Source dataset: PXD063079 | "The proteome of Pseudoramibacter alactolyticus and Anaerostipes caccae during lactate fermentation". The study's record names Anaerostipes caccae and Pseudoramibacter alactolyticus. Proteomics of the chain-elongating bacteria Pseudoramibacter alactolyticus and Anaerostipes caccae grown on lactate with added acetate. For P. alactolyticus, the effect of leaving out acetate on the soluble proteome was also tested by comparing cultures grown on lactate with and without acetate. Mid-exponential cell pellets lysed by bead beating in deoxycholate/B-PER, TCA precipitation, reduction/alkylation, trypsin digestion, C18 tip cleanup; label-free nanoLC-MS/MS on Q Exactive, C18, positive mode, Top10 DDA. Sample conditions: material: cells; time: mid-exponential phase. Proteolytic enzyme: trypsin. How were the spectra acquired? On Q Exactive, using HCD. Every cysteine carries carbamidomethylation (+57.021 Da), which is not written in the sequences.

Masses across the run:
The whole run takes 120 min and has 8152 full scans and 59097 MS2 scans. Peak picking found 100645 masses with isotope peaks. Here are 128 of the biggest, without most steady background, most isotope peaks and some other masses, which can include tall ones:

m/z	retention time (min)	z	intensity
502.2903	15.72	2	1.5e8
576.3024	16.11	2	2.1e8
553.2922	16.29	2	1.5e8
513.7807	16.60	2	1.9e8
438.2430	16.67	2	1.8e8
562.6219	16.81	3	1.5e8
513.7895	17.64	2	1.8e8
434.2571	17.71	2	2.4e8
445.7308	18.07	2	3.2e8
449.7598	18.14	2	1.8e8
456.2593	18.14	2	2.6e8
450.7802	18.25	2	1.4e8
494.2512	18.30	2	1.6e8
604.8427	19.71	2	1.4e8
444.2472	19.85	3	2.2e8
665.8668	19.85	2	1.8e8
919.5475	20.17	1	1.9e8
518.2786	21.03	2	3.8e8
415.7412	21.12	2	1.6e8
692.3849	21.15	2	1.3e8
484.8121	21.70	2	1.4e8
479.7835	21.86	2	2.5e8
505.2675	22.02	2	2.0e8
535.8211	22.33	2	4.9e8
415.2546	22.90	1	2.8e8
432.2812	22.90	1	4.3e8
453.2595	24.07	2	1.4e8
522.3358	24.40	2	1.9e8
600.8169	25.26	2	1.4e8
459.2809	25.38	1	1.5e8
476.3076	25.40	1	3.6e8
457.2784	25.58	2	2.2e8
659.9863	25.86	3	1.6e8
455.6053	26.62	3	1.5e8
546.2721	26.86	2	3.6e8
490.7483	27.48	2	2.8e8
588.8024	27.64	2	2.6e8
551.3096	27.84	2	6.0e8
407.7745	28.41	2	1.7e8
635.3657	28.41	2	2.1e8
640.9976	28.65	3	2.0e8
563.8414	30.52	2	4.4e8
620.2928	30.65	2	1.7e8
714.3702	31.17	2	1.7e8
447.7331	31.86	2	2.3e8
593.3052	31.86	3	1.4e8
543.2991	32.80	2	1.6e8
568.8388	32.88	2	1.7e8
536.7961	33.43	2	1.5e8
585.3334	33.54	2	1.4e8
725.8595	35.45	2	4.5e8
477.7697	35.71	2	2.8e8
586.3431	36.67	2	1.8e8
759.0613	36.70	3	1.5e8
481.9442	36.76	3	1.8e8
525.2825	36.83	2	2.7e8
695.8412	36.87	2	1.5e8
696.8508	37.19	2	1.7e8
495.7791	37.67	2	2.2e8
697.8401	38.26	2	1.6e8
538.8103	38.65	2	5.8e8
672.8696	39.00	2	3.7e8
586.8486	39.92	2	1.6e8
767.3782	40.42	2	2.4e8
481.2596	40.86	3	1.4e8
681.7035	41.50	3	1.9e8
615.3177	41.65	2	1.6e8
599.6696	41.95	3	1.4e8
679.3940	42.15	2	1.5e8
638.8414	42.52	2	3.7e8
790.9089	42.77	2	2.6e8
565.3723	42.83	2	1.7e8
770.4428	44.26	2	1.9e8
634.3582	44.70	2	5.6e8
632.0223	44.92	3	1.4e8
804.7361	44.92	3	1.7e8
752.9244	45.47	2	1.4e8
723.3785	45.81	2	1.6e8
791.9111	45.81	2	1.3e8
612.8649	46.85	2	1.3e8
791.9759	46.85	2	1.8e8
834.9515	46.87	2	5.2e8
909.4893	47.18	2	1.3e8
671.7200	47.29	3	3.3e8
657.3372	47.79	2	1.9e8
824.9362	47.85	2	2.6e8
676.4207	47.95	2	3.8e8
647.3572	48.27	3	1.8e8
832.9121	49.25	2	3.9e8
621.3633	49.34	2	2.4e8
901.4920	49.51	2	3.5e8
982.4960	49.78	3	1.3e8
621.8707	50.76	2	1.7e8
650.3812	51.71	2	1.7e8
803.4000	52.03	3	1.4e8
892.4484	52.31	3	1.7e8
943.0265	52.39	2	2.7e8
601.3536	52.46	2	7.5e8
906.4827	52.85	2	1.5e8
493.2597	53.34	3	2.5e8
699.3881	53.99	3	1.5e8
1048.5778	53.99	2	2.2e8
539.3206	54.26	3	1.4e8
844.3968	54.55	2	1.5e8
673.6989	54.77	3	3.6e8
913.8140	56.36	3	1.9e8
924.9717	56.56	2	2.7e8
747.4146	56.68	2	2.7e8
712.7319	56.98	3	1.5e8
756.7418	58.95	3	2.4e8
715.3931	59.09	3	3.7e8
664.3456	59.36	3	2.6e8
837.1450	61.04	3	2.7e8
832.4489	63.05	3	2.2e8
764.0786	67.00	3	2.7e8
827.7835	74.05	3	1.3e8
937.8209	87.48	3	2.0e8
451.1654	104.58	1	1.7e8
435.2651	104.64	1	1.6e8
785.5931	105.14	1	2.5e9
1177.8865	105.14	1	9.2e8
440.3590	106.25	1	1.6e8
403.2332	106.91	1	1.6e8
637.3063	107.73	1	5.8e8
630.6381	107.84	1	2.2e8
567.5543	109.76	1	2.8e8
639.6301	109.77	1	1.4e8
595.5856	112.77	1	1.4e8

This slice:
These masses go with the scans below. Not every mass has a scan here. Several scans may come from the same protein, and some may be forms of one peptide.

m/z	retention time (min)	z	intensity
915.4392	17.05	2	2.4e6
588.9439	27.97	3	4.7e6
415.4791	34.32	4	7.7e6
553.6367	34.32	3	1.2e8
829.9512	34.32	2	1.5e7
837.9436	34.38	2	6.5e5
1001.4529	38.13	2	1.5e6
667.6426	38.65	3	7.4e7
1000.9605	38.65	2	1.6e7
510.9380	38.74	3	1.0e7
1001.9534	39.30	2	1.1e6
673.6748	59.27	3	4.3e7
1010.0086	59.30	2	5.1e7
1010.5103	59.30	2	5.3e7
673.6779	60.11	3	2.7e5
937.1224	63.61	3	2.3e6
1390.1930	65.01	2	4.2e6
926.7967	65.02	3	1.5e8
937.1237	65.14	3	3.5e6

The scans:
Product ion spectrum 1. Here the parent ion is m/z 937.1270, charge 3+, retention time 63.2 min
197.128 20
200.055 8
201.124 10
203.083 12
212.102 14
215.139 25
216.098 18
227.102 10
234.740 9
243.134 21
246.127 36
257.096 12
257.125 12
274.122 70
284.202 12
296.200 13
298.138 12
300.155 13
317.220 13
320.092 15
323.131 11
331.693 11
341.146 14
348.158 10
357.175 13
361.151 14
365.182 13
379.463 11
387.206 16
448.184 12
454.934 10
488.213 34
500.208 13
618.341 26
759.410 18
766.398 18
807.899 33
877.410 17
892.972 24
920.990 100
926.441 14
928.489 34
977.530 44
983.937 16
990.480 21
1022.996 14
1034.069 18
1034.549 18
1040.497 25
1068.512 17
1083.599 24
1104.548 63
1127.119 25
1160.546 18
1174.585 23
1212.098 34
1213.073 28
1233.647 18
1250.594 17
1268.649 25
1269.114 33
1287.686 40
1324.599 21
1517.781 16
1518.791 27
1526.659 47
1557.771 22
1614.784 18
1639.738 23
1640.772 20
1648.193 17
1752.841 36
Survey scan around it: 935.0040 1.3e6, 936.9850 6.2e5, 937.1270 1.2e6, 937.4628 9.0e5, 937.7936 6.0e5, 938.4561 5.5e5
Best candidate: LCLSQGALDVLISDTEERDESIW[Dioxidation]K 40%
Protein: Glycolate oxidase, subunit GlcD (ANACAC_01353, B0MCR1, Anaerostipes caccae), if the peptide is right
Fragment matches:
a(2): 246.127
int(QGA): 257.125
b(2): 274.122
int(ALD): 300.155
y(2)-NH3: 348.158
int(GALD): 357.175
int(CLS): 361.151
y(2): 365.182
b(3): 387.206
int(RDES): 488.213
y(15) 2+: 926.441
y(17) 2+: 1040.497
y(19) 2+: 1104.548
y(21) 2+: 1212.098
y(22) 2+: 1268.649
y(10): 1324.599
y(12): 1526.659
y(13): 1639.738
y(14): 1752.841

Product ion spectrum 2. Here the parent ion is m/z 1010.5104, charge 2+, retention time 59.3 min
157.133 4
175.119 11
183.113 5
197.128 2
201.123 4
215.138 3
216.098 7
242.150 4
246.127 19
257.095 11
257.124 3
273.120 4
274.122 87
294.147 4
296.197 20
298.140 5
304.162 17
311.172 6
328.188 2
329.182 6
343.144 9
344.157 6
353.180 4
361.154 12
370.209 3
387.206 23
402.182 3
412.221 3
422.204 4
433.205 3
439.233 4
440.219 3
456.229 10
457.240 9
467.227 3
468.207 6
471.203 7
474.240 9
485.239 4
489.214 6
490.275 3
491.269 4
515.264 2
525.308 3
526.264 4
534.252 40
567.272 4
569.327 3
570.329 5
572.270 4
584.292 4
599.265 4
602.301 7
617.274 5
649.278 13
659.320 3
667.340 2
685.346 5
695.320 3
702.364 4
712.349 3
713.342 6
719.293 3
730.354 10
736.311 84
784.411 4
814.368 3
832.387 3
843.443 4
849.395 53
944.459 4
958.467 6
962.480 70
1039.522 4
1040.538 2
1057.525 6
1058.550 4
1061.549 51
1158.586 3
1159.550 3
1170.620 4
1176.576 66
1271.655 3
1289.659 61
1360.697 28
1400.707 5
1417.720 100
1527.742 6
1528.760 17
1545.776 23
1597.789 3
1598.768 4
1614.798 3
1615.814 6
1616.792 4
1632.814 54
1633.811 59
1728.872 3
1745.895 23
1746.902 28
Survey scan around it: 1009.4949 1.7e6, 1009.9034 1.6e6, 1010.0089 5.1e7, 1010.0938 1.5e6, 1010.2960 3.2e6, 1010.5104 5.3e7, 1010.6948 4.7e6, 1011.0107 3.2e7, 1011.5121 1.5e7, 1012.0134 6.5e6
Best candidate: LCLSQGALDVLISDTEER at M+1 99%
Protein: Glycolate oxidase, subunit GlcD (ANACAC_01353, B0MCR1, Anaerostipes caccae)
Fragment matches:
y(1): 175.119
int(LS-H2O): 183.113
int(LS): 201.123
int(SQ): 216.098
int(GAL): 242.150
a(2): 246.127
int(QGA): 257.124
int(SQG): 273.120
b(2): 274.122
y(2): 304.162
int(LSQ-H2O): 311.172
int(LDV): 328.188
int(LSQ): 329.182
int(CLS-H2O): 343.144
int(SQGA): 344.157
int(CLS): 361.154
int(QGAL): 370.209
b(3): 387.206
y(3): 433.205
b(4)-H2O: 456.229
b(4): 474.240
int(CLSQ): 489.214
y(4): 534.252
b(5)-H2O: 584.292
b(5): 602.301
y(5): 649.278
b(6): 659.320
a(7): 702.364
b(7)-H2O: 712.349
b(7): 730.354
y(6): 736.311
b(8): 843.443
y(7): 849.395
b(9): 958.467
y(8): 962.480
b(10)-H2O: 1039.522
y(9): 1061.549
y(10)-NH3: 1159.550
b(11): 1170.620
y(10): 1176.576
y(11)-H2O: 1271.655
y(11): 1289.659
y(12): 1360.697
y(13): 1417.720
y(14)-NH3: 1528.760
y(14): 1545.776
y(15)-H2O: 1614.798
y(15)-H2O M+1: 1615.814
y(15): 1632.814
y(15) M+1: 1633.811
y(16)-NH3: 1728.872
y(16): 1745.895
y(16) M+1: 1746.902

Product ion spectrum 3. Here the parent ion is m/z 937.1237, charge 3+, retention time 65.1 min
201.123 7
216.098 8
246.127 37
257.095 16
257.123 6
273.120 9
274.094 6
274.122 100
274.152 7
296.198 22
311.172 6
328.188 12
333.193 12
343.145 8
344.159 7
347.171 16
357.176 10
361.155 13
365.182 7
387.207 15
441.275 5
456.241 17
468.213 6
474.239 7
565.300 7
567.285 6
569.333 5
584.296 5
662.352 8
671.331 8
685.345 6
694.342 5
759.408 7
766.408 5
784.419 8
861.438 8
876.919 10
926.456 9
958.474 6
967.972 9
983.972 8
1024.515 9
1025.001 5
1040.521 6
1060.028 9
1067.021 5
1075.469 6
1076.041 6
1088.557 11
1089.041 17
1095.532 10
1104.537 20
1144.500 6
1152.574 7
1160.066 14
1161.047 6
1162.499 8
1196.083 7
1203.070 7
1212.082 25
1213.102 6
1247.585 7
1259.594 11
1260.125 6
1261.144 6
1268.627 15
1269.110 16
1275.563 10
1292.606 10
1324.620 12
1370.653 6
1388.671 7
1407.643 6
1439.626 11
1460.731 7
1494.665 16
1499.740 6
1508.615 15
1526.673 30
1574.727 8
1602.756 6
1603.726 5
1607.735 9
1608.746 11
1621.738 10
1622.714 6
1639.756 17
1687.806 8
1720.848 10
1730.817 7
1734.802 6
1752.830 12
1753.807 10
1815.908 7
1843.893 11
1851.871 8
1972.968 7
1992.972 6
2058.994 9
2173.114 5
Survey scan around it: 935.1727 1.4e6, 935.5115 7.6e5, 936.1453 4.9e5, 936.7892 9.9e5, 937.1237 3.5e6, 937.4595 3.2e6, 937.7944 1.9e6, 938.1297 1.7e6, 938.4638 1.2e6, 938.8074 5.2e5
Best candidate: LCLSQGALDVLISDTEERDESIW[Dioxidation]K 90%
Protein: Glycolate oxidase, subunit GlcD (ANACAC_01353, B0MCR1, Anaerostipes caccae)
Fragment matches:
int(LS): 201.123
int(SQ): 216.098
a(2): 246.127
int(QGA): 257.123
int(SQG): 273.120
b(2): 274.122
y(4)-H2O 2+: 274.152
int(LDV): 328.188
int(CLS-H2O): 343.145
int(SQGA): 344.159
y(2)-H2O: 347.171
int(GALD): 357.176
int(CLS): 361.155
y(2): 365.182
b(3): 387.207
int(LDVL): 441.275
b(4): 474.239
y(4): 565.300
b(5)-H2O: 584.296
y(5): 694.342
y(14) 2+: 876.919
y(15) 2+: 926.456
b(9): 958.474
y(16) 2+: 983.972
y(17) 2+: 1040.521
y(18)-H2O 2+: 1067.021
y(18) 2+: 1076.041
y(19)-H2O 2+: 1095.532
y(19) 2+: 1104.537
y(20)-NH3 2+: 1160.066
y(21)-H2O 2+: 1203.070
y(21) 2+: 1212.082
y(22)-NH3 2+: 1260.125
y(22) 2+: 1268.627
y(10): 1324.620
y(11): 1439.626
y(12): 1526.673
y(13)-H2O: 1621.738
y(13)-NH3: 1622.714
y(13): 1639.756
y(14)-H2O: 1734.802
y(14): 1752.830

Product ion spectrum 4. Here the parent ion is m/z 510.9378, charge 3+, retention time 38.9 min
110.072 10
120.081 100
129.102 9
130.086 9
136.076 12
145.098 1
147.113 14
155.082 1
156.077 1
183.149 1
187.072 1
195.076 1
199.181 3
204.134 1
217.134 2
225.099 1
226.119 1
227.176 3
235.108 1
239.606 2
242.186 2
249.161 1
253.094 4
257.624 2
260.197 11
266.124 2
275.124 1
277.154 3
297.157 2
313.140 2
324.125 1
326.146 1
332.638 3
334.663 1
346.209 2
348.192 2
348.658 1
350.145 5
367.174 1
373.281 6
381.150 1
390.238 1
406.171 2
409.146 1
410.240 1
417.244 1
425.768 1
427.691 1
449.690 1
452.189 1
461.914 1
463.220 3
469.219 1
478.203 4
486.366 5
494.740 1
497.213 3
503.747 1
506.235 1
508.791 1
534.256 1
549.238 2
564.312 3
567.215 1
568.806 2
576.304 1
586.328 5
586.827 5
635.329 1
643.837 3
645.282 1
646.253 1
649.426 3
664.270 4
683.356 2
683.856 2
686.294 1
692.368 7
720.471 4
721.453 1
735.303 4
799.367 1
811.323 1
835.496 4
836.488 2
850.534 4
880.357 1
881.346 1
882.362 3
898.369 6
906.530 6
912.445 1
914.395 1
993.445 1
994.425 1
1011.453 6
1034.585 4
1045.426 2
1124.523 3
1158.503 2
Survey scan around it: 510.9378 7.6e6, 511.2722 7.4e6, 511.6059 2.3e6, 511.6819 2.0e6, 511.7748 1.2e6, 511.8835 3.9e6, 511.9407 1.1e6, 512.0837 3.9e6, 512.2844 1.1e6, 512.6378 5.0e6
Best candidate: FPDHQADAYLLLK 99%
Protein: Glycolate oxidase, subunit GlcD (ANACAC_01353, B0MCR1, Anaerostipes caccae)
Fragment matches:
H immonium: 110.072
F immonium: 120.081
y(1)-H2O: 129.102
y(1)-NH3: 130.086
Y immonium: 136.076
y(1): 147.113
int(AD): 187.072
int(LL-CO): 199.181
a(2): 217.134
int(DH-CO): 225.099
int(LL): 227.176
int(AY): 235.108
y(2)-H2O: 242.186
int(YL-CO): 249.161
int(DH): 253.094
y(2): 260.197
int(HQ): 266.124
int(YL): 277.154
b(5) 2+: 313.140
int(AYL): 348.192
b(6) 2+: 348.658
int(PDH): 350.145
y(3): 373.281
int(DHQ): 381.150
int(YLL): 390.238
b(7) 2+: 406.171
int(DHQA): 452.189
y(12) 3+: 461.914
int(DAYL): 463.220
a(4): 469.219
int(PDHQ): 478.203
y(4): 486.366
b(4): 497.213
y(9)-H2O 2+: 508.791
int(PDHQA): 549.238
y(10) 2+: 586.328
y(10) 2+ M+1: 586.827
y(11)-NH3 2+: 635.329
y(11) 2+: 643.837
y(5): 649.426
int(PDHQAD): 664.270
y(12)-H2O 2+: 683.356
b(12)-H2O 2+: 683.856
y(12) 2+: 692.368
y(6): 720.471
b(7): 811.323
y(7): 835.496
b(8): 882.362
y(8): 906.530
y(9): 1034.585
b(9): 1045.426
b(10): 1158.503

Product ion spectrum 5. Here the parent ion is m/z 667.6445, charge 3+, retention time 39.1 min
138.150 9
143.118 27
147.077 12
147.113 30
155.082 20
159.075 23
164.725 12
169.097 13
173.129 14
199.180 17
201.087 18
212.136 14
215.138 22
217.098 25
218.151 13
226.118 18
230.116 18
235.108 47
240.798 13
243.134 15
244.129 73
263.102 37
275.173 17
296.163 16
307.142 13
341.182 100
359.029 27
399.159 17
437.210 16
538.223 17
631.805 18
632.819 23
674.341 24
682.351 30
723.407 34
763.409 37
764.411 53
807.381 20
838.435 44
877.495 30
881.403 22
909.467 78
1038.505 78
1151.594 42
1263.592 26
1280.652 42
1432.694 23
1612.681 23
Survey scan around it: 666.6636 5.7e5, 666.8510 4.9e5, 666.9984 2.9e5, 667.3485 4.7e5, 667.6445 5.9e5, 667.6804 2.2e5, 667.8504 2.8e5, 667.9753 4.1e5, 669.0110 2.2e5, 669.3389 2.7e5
Best candidate: FDGNSAEEIEADYDKVAK 99%
Protein: Glycolate oxidase, subunit GlcD (ANACAC_01353, B0MCR1, Anaerostipes caccae)
Fragment matches:
y(1): 147.113
y(2): 218.151
a(2): 235.108
b(2): 263.102
y(11)-H2O 2+: 631.805
y(6): 723.407
y(7): 838.435
y(8): 909.467
y(9): 1038.505
y(10): 1151.594
y(11)-NH3: 1263.592
y(11): 1280.652

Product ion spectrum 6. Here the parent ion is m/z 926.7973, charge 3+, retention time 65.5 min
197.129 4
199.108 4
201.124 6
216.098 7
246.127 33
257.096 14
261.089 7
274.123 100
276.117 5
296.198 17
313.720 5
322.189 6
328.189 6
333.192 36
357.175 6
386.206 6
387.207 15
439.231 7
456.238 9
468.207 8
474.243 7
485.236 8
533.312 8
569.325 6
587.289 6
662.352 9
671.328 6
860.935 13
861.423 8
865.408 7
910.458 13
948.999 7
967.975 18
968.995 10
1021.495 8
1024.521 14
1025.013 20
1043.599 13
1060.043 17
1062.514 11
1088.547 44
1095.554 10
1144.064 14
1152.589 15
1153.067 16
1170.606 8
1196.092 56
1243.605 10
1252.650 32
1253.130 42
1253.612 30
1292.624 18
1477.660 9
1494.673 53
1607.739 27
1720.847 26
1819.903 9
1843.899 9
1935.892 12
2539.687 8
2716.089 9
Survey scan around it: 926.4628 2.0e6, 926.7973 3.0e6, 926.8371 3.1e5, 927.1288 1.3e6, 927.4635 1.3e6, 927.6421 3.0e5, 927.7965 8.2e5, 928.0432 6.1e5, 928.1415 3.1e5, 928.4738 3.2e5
Best candidate: LCLSQGALDVLISDTEERDESIWK at M+1 99%
Protein: Glycolate oxidase, subunit GlcD (ANACAC_01353, B0MCR1, Anaerostipes caccae)
Fragment matches:
int(LS): 201.124
int(SQ): 216.098
a(2): 246.127
b(2): 274.123
int(LDV): 328.189
y(2): 333.192
int(GALD): 357.175
int(LSQG): 386.206
b(3): 387.207
b(4): 474.243
y(4): 533.312
y(9)-H2O 2+: 587.289
y(5): 662.352
y(14) 2+: 860.935
y(15) 2+: 910.458
y(16) 2+: 967.975
y(17) 2+: 1024.521
y(18) 2+: 1060.043
y(8): 1062.514
y(19) 2+: 1088.547
y(20)-NH3 2+: 1144.064
y(20) 2+: 1152.589
b(11): 1170.606
y(21) 2+: 1196.092
y(22)-H2O 2+: 1243.605
y(22) 2+: 1252.650
y(10): 1292.624
y(12)-NH3: 1477.660
y(12): 1494.673
y(13): 1607.739
y(14): 1720.847
y(15): 1819.903

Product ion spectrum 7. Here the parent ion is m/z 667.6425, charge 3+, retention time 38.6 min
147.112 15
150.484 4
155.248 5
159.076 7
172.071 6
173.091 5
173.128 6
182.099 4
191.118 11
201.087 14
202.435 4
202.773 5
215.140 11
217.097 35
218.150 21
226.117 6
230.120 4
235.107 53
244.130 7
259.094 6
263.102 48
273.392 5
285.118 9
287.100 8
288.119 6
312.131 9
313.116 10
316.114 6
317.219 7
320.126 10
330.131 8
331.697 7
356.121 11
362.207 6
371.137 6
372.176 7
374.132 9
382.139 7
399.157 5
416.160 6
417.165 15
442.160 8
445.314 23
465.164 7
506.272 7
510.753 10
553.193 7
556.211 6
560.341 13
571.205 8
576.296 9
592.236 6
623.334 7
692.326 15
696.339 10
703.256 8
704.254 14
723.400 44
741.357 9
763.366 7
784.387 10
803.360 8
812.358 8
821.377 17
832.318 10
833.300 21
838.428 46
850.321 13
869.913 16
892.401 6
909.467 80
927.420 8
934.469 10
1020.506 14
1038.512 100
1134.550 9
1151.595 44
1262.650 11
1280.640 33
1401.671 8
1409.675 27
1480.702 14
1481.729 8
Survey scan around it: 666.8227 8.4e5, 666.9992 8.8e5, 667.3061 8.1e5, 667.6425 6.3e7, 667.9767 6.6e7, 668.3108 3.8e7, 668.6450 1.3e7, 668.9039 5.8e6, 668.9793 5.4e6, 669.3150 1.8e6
The same precursor as scan 5 and at about the same time. Shared peaks include scan 5's y(1), y(2), y(6), y(7), y(8), y(9), y(10) and y(11).
Best candidate: FDGNSAEEIEADYDKVAK 99%
Protein: Glycolate oxidase, subunit GlcD (ANACAC_01353, B0MCR1, Anaerostipes caccae)
Fragment matches:
y(1): 147.112
int(SA): 159.076
int(GN): 172.071
int(AE-CO): 173.091
int(AE): 201.087
y(2): 218.150
a(2): 235.107
int(DK): 244.130
int(EE): 259.094
b(2): 263.102
int(DGN): 287.100
int(SAE): 288.119
int(EAD): 316.114
y(3): 317.219
b(3): 320.126
int(AEE): 330.131
y(6) 2+: 362.207
int(EEI): 372.176
int(DGNS): 374.132
b(4)-H2O: 416.160
int(SAEE): 417.165
y(4): 445.314
int(ADYD): 465.164
y(9)-H2O 2+: 510.753
y(5): 560.341
y(10) 2+: 576.296
b(6): 592.236
y(12)-H2O 2+: 696.339
b(7)-H2O: 703.256
b(7)-NH3: 704.254
y(6): 723.400
y(14) 2+: 784.387
b(8)-H2O: 832.318
b(8)-NH3: 833.300
y(7): 838.428
b(8): 850.321
y(16) 2+: 869.913
b(16) 2+: 892.401
y(8): 909.467
y(17) 2+: 927.420
y(9)-H2O: 1020.506
y(9): 1038.512
y(10)-NH3: 1134.550
y(10): 1151.595
y(11)-H2O: 1262.650
y(11): 1280.640
y(12): 1409.675
y(13): 1480.702

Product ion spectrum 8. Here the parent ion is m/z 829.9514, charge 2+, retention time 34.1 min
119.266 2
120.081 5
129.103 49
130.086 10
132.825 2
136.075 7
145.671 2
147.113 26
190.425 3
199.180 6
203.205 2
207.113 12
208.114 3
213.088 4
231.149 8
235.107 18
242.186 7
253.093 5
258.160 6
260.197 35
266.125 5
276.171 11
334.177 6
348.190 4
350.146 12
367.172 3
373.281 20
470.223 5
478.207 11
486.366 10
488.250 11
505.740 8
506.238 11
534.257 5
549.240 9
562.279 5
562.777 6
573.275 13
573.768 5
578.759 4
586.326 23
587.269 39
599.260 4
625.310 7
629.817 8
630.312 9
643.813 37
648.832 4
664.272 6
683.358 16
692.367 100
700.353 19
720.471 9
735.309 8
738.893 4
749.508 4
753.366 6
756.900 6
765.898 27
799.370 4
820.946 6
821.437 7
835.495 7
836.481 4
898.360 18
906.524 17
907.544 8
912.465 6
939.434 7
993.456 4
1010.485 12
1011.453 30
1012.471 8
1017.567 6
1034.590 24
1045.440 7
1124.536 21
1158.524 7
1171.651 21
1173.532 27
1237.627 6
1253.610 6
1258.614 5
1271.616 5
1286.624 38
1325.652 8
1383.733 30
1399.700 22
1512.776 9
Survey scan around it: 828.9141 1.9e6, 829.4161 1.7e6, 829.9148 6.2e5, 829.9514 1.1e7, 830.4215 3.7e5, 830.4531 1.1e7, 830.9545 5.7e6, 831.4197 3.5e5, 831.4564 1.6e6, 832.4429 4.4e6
Compared with scan 4, the neutral mass is about 128.10 Da heavier. Recurring here: that scan's y(3), y(4), y(6), y(7), y(8), y(9), y(10) 2+ and y(12) 2+. Moved by the same mass, divided by the ion's charge: that scan's b(4) to 625.310 (b(5) here), b(7) to 939.434 (b(8) here), b(7) 2+ to 470.223 (b(8) 2+ here), b(9) to 1173.532 (b(10) here), b(10) to 1286.624 (b(11) here).
Best candidate: KFPDHQADAYLLLK 99%
Protein: Glycolate oxidase, subunit GlcD (ANACAC_01353, B0MCR1, Anaerostipes caccae)
Fragment matches:
F immonium: 120.081
y(1)-H2O: 129.103
y(1)-NH3: 130.086
Y immonium: 136.075
y(1): 147.113
int(AY-CO): 207.113
int(AY-CO) M+1: 208.114
int(PD): 213.088
int(AY): 235.107
y(2)-H2O: 242.186
int(DH): 253.093
b(2)-H2O: 258.160
y(2): 260.197
int(HQ): 266.125
b(2): 276.171
int(AYL): 348.190
int(PDH): 350.146
y(3): 373.281
b(8) 2+: 470.223
int(PDHQ): 478.207
y(4): 486.366
b(4): 488.250
b(9) 2+: 505.740
int(PDHQA): 549.240
b(10)-NH3 2+: 578.759
y(10) 2+: 586.326
b(10) 2+: 587.269
b(5): 625.310
b(11) 2+: 643.813
int(PDHQAD): 664.272
y(12)-H2O 2+: 683.358
y(12) 2+: 692.367
b(12) 2+: 700.353
y(6): 720.471
b(6): 753.366
b(13) 2+: 756.900
y(13) 2+: 765.898
precursor-H2O 2+: 820.946
precursor-NH3 2+: 821.437
y(7): 835.495
y(8): 906.524
b(8): 939.434
b(9)-NH3: 993.456
b(9): 1010.485
y(9)-NH3: 1017.567
y(9): 1034.590
y(10): 1171.651
b(10): 1173.532
b(11): 1286.624
y(12): 1383.733
b(12): 1399.700
b(13): 1512.776

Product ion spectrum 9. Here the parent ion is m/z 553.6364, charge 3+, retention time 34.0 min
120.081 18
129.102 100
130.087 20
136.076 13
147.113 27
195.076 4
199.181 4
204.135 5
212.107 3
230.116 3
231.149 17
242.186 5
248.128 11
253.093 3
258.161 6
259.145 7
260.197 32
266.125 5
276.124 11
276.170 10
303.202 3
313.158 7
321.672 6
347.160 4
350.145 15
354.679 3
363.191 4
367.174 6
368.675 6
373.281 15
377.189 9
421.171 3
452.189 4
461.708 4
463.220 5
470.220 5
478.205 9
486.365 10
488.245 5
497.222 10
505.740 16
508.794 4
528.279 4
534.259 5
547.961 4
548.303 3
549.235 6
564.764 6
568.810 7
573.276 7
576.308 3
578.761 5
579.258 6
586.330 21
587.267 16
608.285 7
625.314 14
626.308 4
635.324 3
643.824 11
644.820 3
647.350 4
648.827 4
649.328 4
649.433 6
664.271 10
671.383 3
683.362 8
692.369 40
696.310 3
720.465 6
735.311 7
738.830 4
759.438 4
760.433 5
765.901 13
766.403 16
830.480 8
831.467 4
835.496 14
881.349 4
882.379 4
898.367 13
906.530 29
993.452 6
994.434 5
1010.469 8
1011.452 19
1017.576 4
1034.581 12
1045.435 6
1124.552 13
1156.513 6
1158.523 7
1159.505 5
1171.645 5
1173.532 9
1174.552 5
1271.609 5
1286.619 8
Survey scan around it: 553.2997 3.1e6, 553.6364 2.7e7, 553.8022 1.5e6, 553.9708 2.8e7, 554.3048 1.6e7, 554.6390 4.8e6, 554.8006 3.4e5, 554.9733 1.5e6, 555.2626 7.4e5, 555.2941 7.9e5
Same neutral mass as scan 8, in a different charge state and at about the same time. Recurring here: scan 8's y(6), y(7), y(8), y(9), y(10), y(10) 2+, y(12) 2+ and y(13) 2+.
Best candidate: KFPDHQADAYLLLK 99%
Protein: Glycolate oxidase, subunit GlcD (ANACAC_01353, B0MCR1, Anaerostipes caccae)
Fragment matches:
F immonium: 120.081
y(1)-H2O: 129.102
y(1)-NH3: 130.087
Y immonium: 136.076
y(1): 147.113
y(2)-H2O: 242.186
int(DH): 253.093
b(2)-H2O: 258.161
b(2)-NH3: 259.145
y(2): 260.197
int(HQ): 266.125
b(2): 276.170
b(5) 2+: 313.158
int(PDH): 350.145
b(6)-NH3 2+: 368.675
y(3): 373.281
b(6) 2+: 377.189
int(ADAY): 421.171
int(DHQA): 452.189
b(8)-NH3 2+: 461.708
int(DAYL): 463.220
b(8) 2+: 470.220
int(PDHQ): 478.205
y(4): 486.365
b(4): 488.245
b(9)-NH3 2+: 497.222
b(9) 2+: 505.740
y(9)-H2O 2+: 508.794
precursor-NH3 3+: 547.961
b(10)-NH3 2+: 578.761
b(10)-NH3 2+ M+1: 579.258
y(10) 2+: 586.330
b(10) 2+: 587.267
b(5)-NH3: 608.285
b(5): 625.314
y(11)-NH3 2+: 635.324
y(5): 649.433
int(PDHQAD): 664.271
y(12)-H2O 2+: 683.362
y(12) 2+: 692.369
y(6): 720.465
y(13) 2+: 765.901
y(13) 2+ M+1: 766.403
y(7): 835.496
y(8): 906.530
b(9)-NH3: 993.452
b(9): 1010.469
y(9): 1034.581
b(10)-NH3: 1156.513
y(10): 1171.645
b(10): 1173.532
b(11): 1286.619

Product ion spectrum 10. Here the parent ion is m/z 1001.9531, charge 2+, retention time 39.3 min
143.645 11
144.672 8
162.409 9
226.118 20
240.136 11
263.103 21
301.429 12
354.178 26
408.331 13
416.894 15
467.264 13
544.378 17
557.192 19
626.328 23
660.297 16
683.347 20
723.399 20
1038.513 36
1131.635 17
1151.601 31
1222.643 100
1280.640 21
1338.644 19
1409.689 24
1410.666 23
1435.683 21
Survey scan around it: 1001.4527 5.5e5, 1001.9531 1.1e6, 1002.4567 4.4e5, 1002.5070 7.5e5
Best candidate: FDGN[Deamidated]SAEEIEADYDKVAK at M+1 85%
Protein: Glycolate oxidase, subunit GlcD (ANACAC_01353, B0MCR1, Anaerostipes caccae)
Fragment matches:
b(2): 263.103
y(6): 723.399
y(9): 1038.513
y(10): 1151.601
y(11): 1280.640
y(12): 1409.689

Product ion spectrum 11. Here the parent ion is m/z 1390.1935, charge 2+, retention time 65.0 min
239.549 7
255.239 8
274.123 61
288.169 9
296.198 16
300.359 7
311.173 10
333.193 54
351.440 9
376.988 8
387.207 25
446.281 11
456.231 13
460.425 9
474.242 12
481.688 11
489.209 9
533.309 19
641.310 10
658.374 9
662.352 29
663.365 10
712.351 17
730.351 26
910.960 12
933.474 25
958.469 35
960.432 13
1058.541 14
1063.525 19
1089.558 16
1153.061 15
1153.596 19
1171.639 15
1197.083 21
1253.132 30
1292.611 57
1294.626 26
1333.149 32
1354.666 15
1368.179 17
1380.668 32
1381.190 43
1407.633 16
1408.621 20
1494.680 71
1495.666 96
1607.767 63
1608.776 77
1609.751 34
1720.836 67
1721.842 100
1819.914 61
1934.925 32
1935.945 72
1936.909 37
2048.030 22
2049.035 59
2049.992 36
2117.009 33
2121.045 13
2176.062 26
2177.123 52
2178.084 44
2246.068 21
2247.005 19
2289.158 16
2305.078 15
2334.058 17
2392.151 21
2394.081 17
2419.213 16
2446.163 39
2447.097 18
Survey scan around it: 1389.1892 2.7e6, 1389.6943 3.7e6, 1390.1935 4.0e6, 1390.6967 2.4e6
Best candidate: LCLSQGALDVLISDTEERDESIWK at M+2 99%
Protein: Glycolate oxidase, subunit GlcD (ANACAC_01353, B0MCR1, Anaerostipes caccae)
Fragment matches:
b(2): 274.123
y(2): 333.193
b(3): 387.207
y(3): 446.281
b(4)-H2O: 456.231
b(4): 474.242
y(4): 533.309
b(6)-H2O: 641.310
y(5): 662.352
b(7)-H2O: 712.351
b(7): 730.351
y(7): 933.474
b(9): 958.469
b(11)-NH3: 1153.596
y(10): 1292.611
precursor-NH3 2+: 1380.668
y(11): 1407.633
y(12): 1494.680
y(13): 1607.767
y(13) M+1: 1608.776
y(14): 1720.836
y(14) M+1: 1721.842
y(15): 1819.914
y(16): 1934.925
y(17): 2048.030
y(17) M+1: 2049.035
y(19): 2176.062

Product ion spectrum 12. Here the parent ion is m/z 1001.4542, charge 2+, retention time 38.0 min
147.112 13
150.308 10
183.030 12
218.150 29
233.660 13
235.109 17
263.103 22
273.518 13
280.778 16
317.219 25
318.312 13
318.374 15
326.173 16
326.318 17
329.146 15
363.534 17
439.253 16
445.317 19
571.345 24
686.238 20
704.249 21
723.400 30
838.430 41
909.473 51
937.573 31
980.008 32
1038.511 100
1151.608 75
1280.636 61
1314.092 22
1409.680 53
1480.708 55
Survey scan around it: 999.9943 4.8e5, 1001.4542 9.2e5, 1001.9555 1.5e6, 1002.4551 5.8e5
Relative to scan 5, the neutral mass is about 0.98 Da heavier. Shared peaks include that scan's b(2), y(1), y(2), y(6), y(7), y(8), y(9) and y(11).
Best candidate: FDGN[Deamidated]SAEEIEADYDKVAK 75%; alternatively FDGNSAEEIEADYDKVAK at M+1 15%
Protein: Glycolate oxidase, subunit GlcD (ANACAC_01353, B0MCR1, Anaerostipes caccae)
Fragment matches (best match):
y(1): 147.112
y(2): 218.150
a(2): 235.109
b(2): 263.103
y(3): 317.219
y(4): 445.317
b(7)-H2O: 704.249
y(6): 723.400
y(7): 838.430
y(8): 909.473
y(9): 1038.511
y(11): 1280.636
y(12): 1409.680
y(13): 1480.708

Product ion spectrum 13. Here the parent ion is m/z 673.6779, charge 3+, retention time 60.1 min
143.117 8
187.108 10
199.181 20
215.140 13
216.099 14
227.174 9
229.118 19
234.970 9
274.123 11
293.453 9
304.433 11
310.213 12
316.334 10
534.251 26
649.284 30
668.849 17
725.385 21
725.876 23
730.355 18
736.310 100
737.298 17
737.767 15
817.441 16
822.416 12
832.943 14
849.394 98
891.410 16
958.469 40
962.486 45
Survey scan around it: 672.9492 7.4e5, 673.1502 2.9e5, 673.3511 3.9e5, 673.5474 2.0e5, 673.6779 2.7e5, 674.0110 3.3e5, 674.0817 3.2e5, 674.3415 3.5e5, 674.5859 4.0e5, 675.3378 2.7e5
Compared with scan 3, this peptide measures about 790.34 Da lighter. Shared peaks include scan 3's b(2) and b(9). Shifted by that mass: scan 3's y(11) to 649.284 (y(5) here), y(14) to 962.486 (y(8) here).
Best candidate: LCLSQGALDVLISDTEER 90%
Protein: Glycolate oxidase, subunit GlcD (ANACAC_01353, B0MCR1, Anaerostipes caccae)
Fragment matches:
int(LI-CO): 199.181
int(SQ): 216.099
int(LI): 227.174
int(LD): 229.118
b(2): 274.123
y(4): 534.251
y(5): 649.284
b(7): 730.355
y(6): 736.310
y(7): 849.394
b(9): 958.469
y(8): 962.486

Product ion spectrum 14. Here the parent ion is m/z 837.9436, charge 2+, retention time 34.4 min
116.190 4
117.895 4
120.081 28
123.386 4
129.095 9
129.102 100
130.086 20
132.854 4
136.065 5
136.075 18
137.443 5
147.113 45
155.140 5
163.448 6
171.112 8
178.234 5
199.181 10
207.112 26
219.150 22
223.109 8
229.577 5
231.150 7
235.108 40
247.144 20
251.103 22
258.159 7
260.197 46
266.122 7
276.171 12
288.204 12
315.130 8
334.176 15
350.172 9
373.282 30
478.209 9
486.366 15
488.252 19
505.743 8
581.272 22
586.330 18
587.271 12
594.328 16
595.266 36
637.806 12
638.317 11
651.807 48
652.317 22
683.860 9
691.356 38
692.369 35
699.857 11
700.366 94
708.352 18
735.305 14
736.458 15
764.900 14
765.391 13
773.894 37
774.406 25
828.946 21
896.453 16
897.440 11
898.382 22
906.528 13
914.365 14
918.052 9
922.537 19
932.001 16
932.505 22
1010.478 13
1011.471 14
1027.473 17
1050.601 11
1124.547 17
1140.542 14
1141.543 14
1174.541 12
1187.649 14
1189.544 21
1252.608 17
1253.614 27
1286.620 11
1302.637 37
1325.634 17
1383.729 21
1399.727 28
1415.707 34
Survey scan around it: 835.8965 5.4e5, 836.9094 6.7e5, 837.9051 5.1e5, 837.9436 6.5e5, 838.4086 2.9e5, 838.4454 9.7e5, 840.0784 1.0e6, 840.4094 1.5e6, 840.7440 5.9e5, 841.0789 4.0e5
Best candidate: unknown

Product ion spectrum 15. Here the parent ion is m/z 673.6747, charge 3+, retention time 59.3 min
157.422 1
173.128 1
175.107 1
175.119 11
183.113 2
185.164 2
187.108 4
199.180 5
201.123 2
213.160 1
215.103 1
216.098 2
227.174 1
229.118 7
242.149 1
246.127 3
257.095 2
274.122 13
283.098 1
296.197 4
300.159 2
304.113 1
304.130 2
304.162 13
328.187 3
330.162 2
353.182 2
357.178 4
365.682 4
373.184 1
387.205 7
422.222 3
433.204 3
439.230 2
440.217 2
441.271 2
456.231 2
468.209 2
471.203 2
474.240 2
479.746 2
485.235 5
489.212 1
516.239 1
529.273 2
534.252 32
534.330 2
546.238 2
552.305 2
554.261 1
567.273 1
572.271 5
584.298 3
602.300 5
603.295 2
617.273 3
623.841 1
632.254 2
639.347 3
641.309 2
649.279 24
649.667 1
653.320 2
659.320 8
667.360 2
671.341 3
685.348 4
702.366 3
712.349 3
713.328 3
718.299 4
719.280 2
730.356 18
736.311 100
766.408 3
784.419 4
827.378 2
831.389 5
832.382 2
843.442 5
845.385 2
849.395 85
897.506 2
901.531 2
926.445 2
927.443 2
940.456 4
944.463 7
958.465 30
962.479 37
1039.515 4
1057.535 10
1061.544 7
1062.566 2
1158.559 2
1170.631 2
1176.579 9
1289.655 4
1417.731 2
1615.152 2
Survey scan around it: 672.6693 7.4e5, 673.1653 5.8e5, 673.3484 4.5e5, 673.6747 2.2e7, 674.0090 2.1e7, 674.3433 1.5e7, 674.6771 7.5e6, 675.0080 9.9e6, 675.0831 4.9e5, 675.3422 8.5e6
Same precursor as scan 13. The peaks in common include that scan's b(2), b(7), b(9), y(4), y(5), y(6), y(7) and y(8).
Best candidate: LCLSQGALDVLISDTEER 99%
Protein: Glycolate oxidase, subunit GlcD (ANACAC_01353, B0MCR1, Anaerostipes caccae)
Fragment matches:
int(LS-CO): 173.128
y(1): 175.119
int(LS-H2O): 183.113
int(VL-CO): 185.164
int(DV-CO): 187.108
int(LI-CO): 199.180
int(LS): 201.123
int(VL): 213.160
int(DV): 215.103
int(SQ): 216.098
int(LI): 227.174
int(LD): 229.118
int(GAL): 242.149
a(2): 246.127
b(2): 274.122
int(SDT): 304.113
y(2): 304.162
int(LDV): 328.187
int(GALD): 357.178
b(3): 387.205
y(3): 433.204
int(LDVL): 441.271
b(4)-H2O: 456.231
b(4): 474.240
int(CLSQ): 489.212
y(4)-H2O: 516.239
y(4): 534.252
b(5): 602.300
y(5)-NH3: 632.254
b(6)-H2O: 641.309
y(5): 649.279
b(6): 659.320
a(7): 702.366
b(7)-H2O: 712.349
b(7)-NH3: 713.328
y(6)-H2O: 718.299
y(6)-NH3: 719.280
b(7): 730.356
y(6): 736.311
y(7)-H2O: 831.389
b(8): 843.442
y(7): 849.395
b(9)-H2O: 940.456
y(8)-H2O: 944.463
b(9): 958.465
y(8): 962.479
b(10)-H2O: 1039.515
b(10): 1057.535
y(9): 1061.544
y(10)-H2O: 1158.559
b(11): 1170.631
y(10): 1176.579
y(11): 1289.655
y(13): 1417.731

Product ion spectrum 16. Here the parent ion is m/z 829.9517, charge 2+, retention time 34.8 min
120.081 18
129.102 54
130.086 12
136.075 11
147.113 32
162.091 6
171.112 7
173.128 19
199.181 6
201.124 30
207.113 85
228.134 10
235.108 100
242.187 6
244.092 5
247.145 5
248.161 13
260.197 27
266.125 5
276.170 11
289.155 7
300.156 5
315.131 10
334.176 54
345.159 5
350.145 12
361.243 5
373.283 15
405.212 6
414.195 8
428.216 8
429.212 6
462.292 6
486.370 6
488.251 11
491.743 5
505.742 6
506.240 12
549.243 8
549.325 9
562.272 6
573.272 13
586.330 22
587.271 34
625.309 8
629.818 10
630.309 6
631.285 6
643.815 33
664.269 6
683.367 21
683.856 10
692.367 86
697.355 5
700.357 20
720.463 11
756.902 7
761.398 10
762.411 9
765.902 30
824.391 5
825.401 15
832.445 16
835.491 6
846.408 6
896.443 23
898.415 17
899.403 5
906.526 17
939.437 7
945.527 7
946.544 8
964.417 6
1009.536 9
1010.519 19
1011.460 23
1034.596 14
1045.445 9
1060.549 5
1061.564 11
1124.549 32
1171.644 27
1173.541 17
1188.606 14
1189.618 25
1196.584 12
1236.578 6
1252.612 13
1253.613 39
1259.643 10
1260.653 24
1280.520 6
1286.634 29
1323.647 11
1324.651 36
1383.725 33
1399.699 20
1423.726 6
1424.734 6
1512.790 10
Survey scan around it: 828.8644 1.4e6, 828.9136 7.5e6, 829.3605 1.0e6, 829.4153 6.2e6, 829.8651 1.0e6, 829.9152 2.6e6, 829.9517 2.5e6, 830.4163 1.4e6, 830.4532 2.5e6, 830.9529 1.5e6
The same precursor as scan 8. The peaks in common include scan 8's y(7), y(8), y(9), y(10), y(10) 2+, y(12), y(12) 2+ and y(13) 2+.
Best candidate: KFPDHQADAYLLLK 99%
Protein: Glycolate oxidase, subunit GlcD (ANACAC_01353, B0MCR1, Anaerostipes caccae)
Fragment matches:
F immonium: 120.081
y(1)-H2O: 129.102
y(1)-NH3: 130.086
Y immonium: 136.075
y(1): 147.113
y(2)-H2O: 242.187
y(2): 260.197
b(2): 276.170
int(QAD): 315.131
int(PDH): 350.145
y(3): 373.283
y(4): 486.370
b(4): 488.251
b(9) 2+: 505.742
int(PDHQA): 549.243
y(10) 2+: 586.330
b(10) 2+: 587.271
b(5): 625.309
b(11) 2+: 643.815
int(PDHQAD): 664.269
y(12)-H2O 2+: 683.367
y(12)-NH3 2+: 683.856
y(12) 2+: 692.367
b(12) 2+: 700.357
y(6): 720.463
b(13) 2+: 756.902
y(13) 2+: 765.902
b(7): 824.391
y(7): 835.491
y(8): 906.526
b(8): 939.437
y(9): 1034.596
y(10): 1171.644
b(10): 1173.541
b(11): 1286.634
y(12): 1383.725
b(12): 1399.699
b(13): 1512.790
Probably mixed in: SFVAGADIAEM[Oxidation]STLTK (2+), giving b(2) 235.108, y(2) 248.161, b(3) 334.176, y(3) 361.243, b(4) 405.212, y(4) 462.292, y(5) 549.325, y(7) 825.401, y(8) 896.443, y(10) 1124.549, y(12) 1252.612, y(13) 1323.647

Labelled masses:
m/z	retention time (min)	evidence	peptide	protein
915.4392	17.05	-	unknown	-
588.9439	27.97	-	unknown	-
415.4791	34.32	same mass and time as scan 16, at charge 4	KFPDHQADAYLLLK	Glycolate oxidase, subunit GlcD (B0MCR1)
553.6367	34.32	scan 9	KFPDHQADAYLLLK	Glycolate oxidase, subunit GlcD (B0MCR1)
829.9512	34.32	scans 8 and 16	KFPDHQADAYLLLK	Glycolate oxidase, subunit GlcD (B0MCR1)
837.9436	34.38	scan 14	unknown	-
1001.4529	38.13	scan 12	FDGN[Deamidated]SAEEIEADYDKVAK (uncertain)	Glycolate oxidase, subunit GlcD (B0MCR1)
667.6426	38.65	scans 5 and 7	FDGNSAEEIEADYDKVAK	Glycolate oxidase, subunit GlcD (B0MCR1)
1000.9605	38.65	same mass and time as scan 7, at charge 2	FDGNSAEEIEADYDKVAK	Glycolate oxidase, subunit GlcD (B0MCR1)
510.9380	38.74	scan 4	FPDHQADAYLLLK	Glycolate oxidase, subunit GlcD (B0MCR1)
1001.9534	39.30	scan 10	FDGN[Deamidated]SAEEIEADYDKVAK at M+1	Glycolate oxidase, subunit GlcD (B0MCR1)
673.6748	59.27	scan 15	LCLSQGALDVLISDTEER	Glycolate oxidase, subunit GlcD (B0MCR1)
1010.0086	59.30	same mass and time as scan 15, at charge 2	LCLSQGALDVLISDTEER	Glycolate oxidase, subunit GlcD (B0MCR1)
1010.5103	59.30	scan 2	LCLSQGALDVLISDTEER at M+1	Glycolate oxidase, subunit GlcD (B0MCR1)
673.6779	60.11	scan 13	LCLSQGALDVLISDTEER	Glycolate oxidase, subunit GlcD (B0MCR1)
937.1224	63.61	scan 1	LCLSQGALDVLISDTEERDESIW[Dioxidation]K (only a guess)	Glycolate oxidase, subunit GlcD (B0MCR1), if the peptide is right
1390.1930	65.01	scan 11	LCLSQGALDVLISDTEERDESIWK at M+2	Glycolate oxidase, subunit GlcD (B0MCR1)
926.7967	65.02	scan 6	LCLSQGALDVLISDTEERDESIWK at M+1	Glycolate oxidase, subunit GlcD (B0MCR1)
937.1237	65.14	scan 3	LCLSQGALDVLISDTEERDESIW[Dioxidation]K	Glycolate oxidase, subunit GlcD (B0MCR1)

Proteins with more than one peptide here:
- Scans 2, 3, 4, 5, 6, 7, 8, 9, 10, 11, 12, 13, 15 and 16: 5 peptides of Glycolate oxidase, subunit GlcD (ANACAC_01353, B0MCR1, Anaerostipes caccae). These scans cover residues 272-327 of its 467 residues. Scan 1 may belong here too.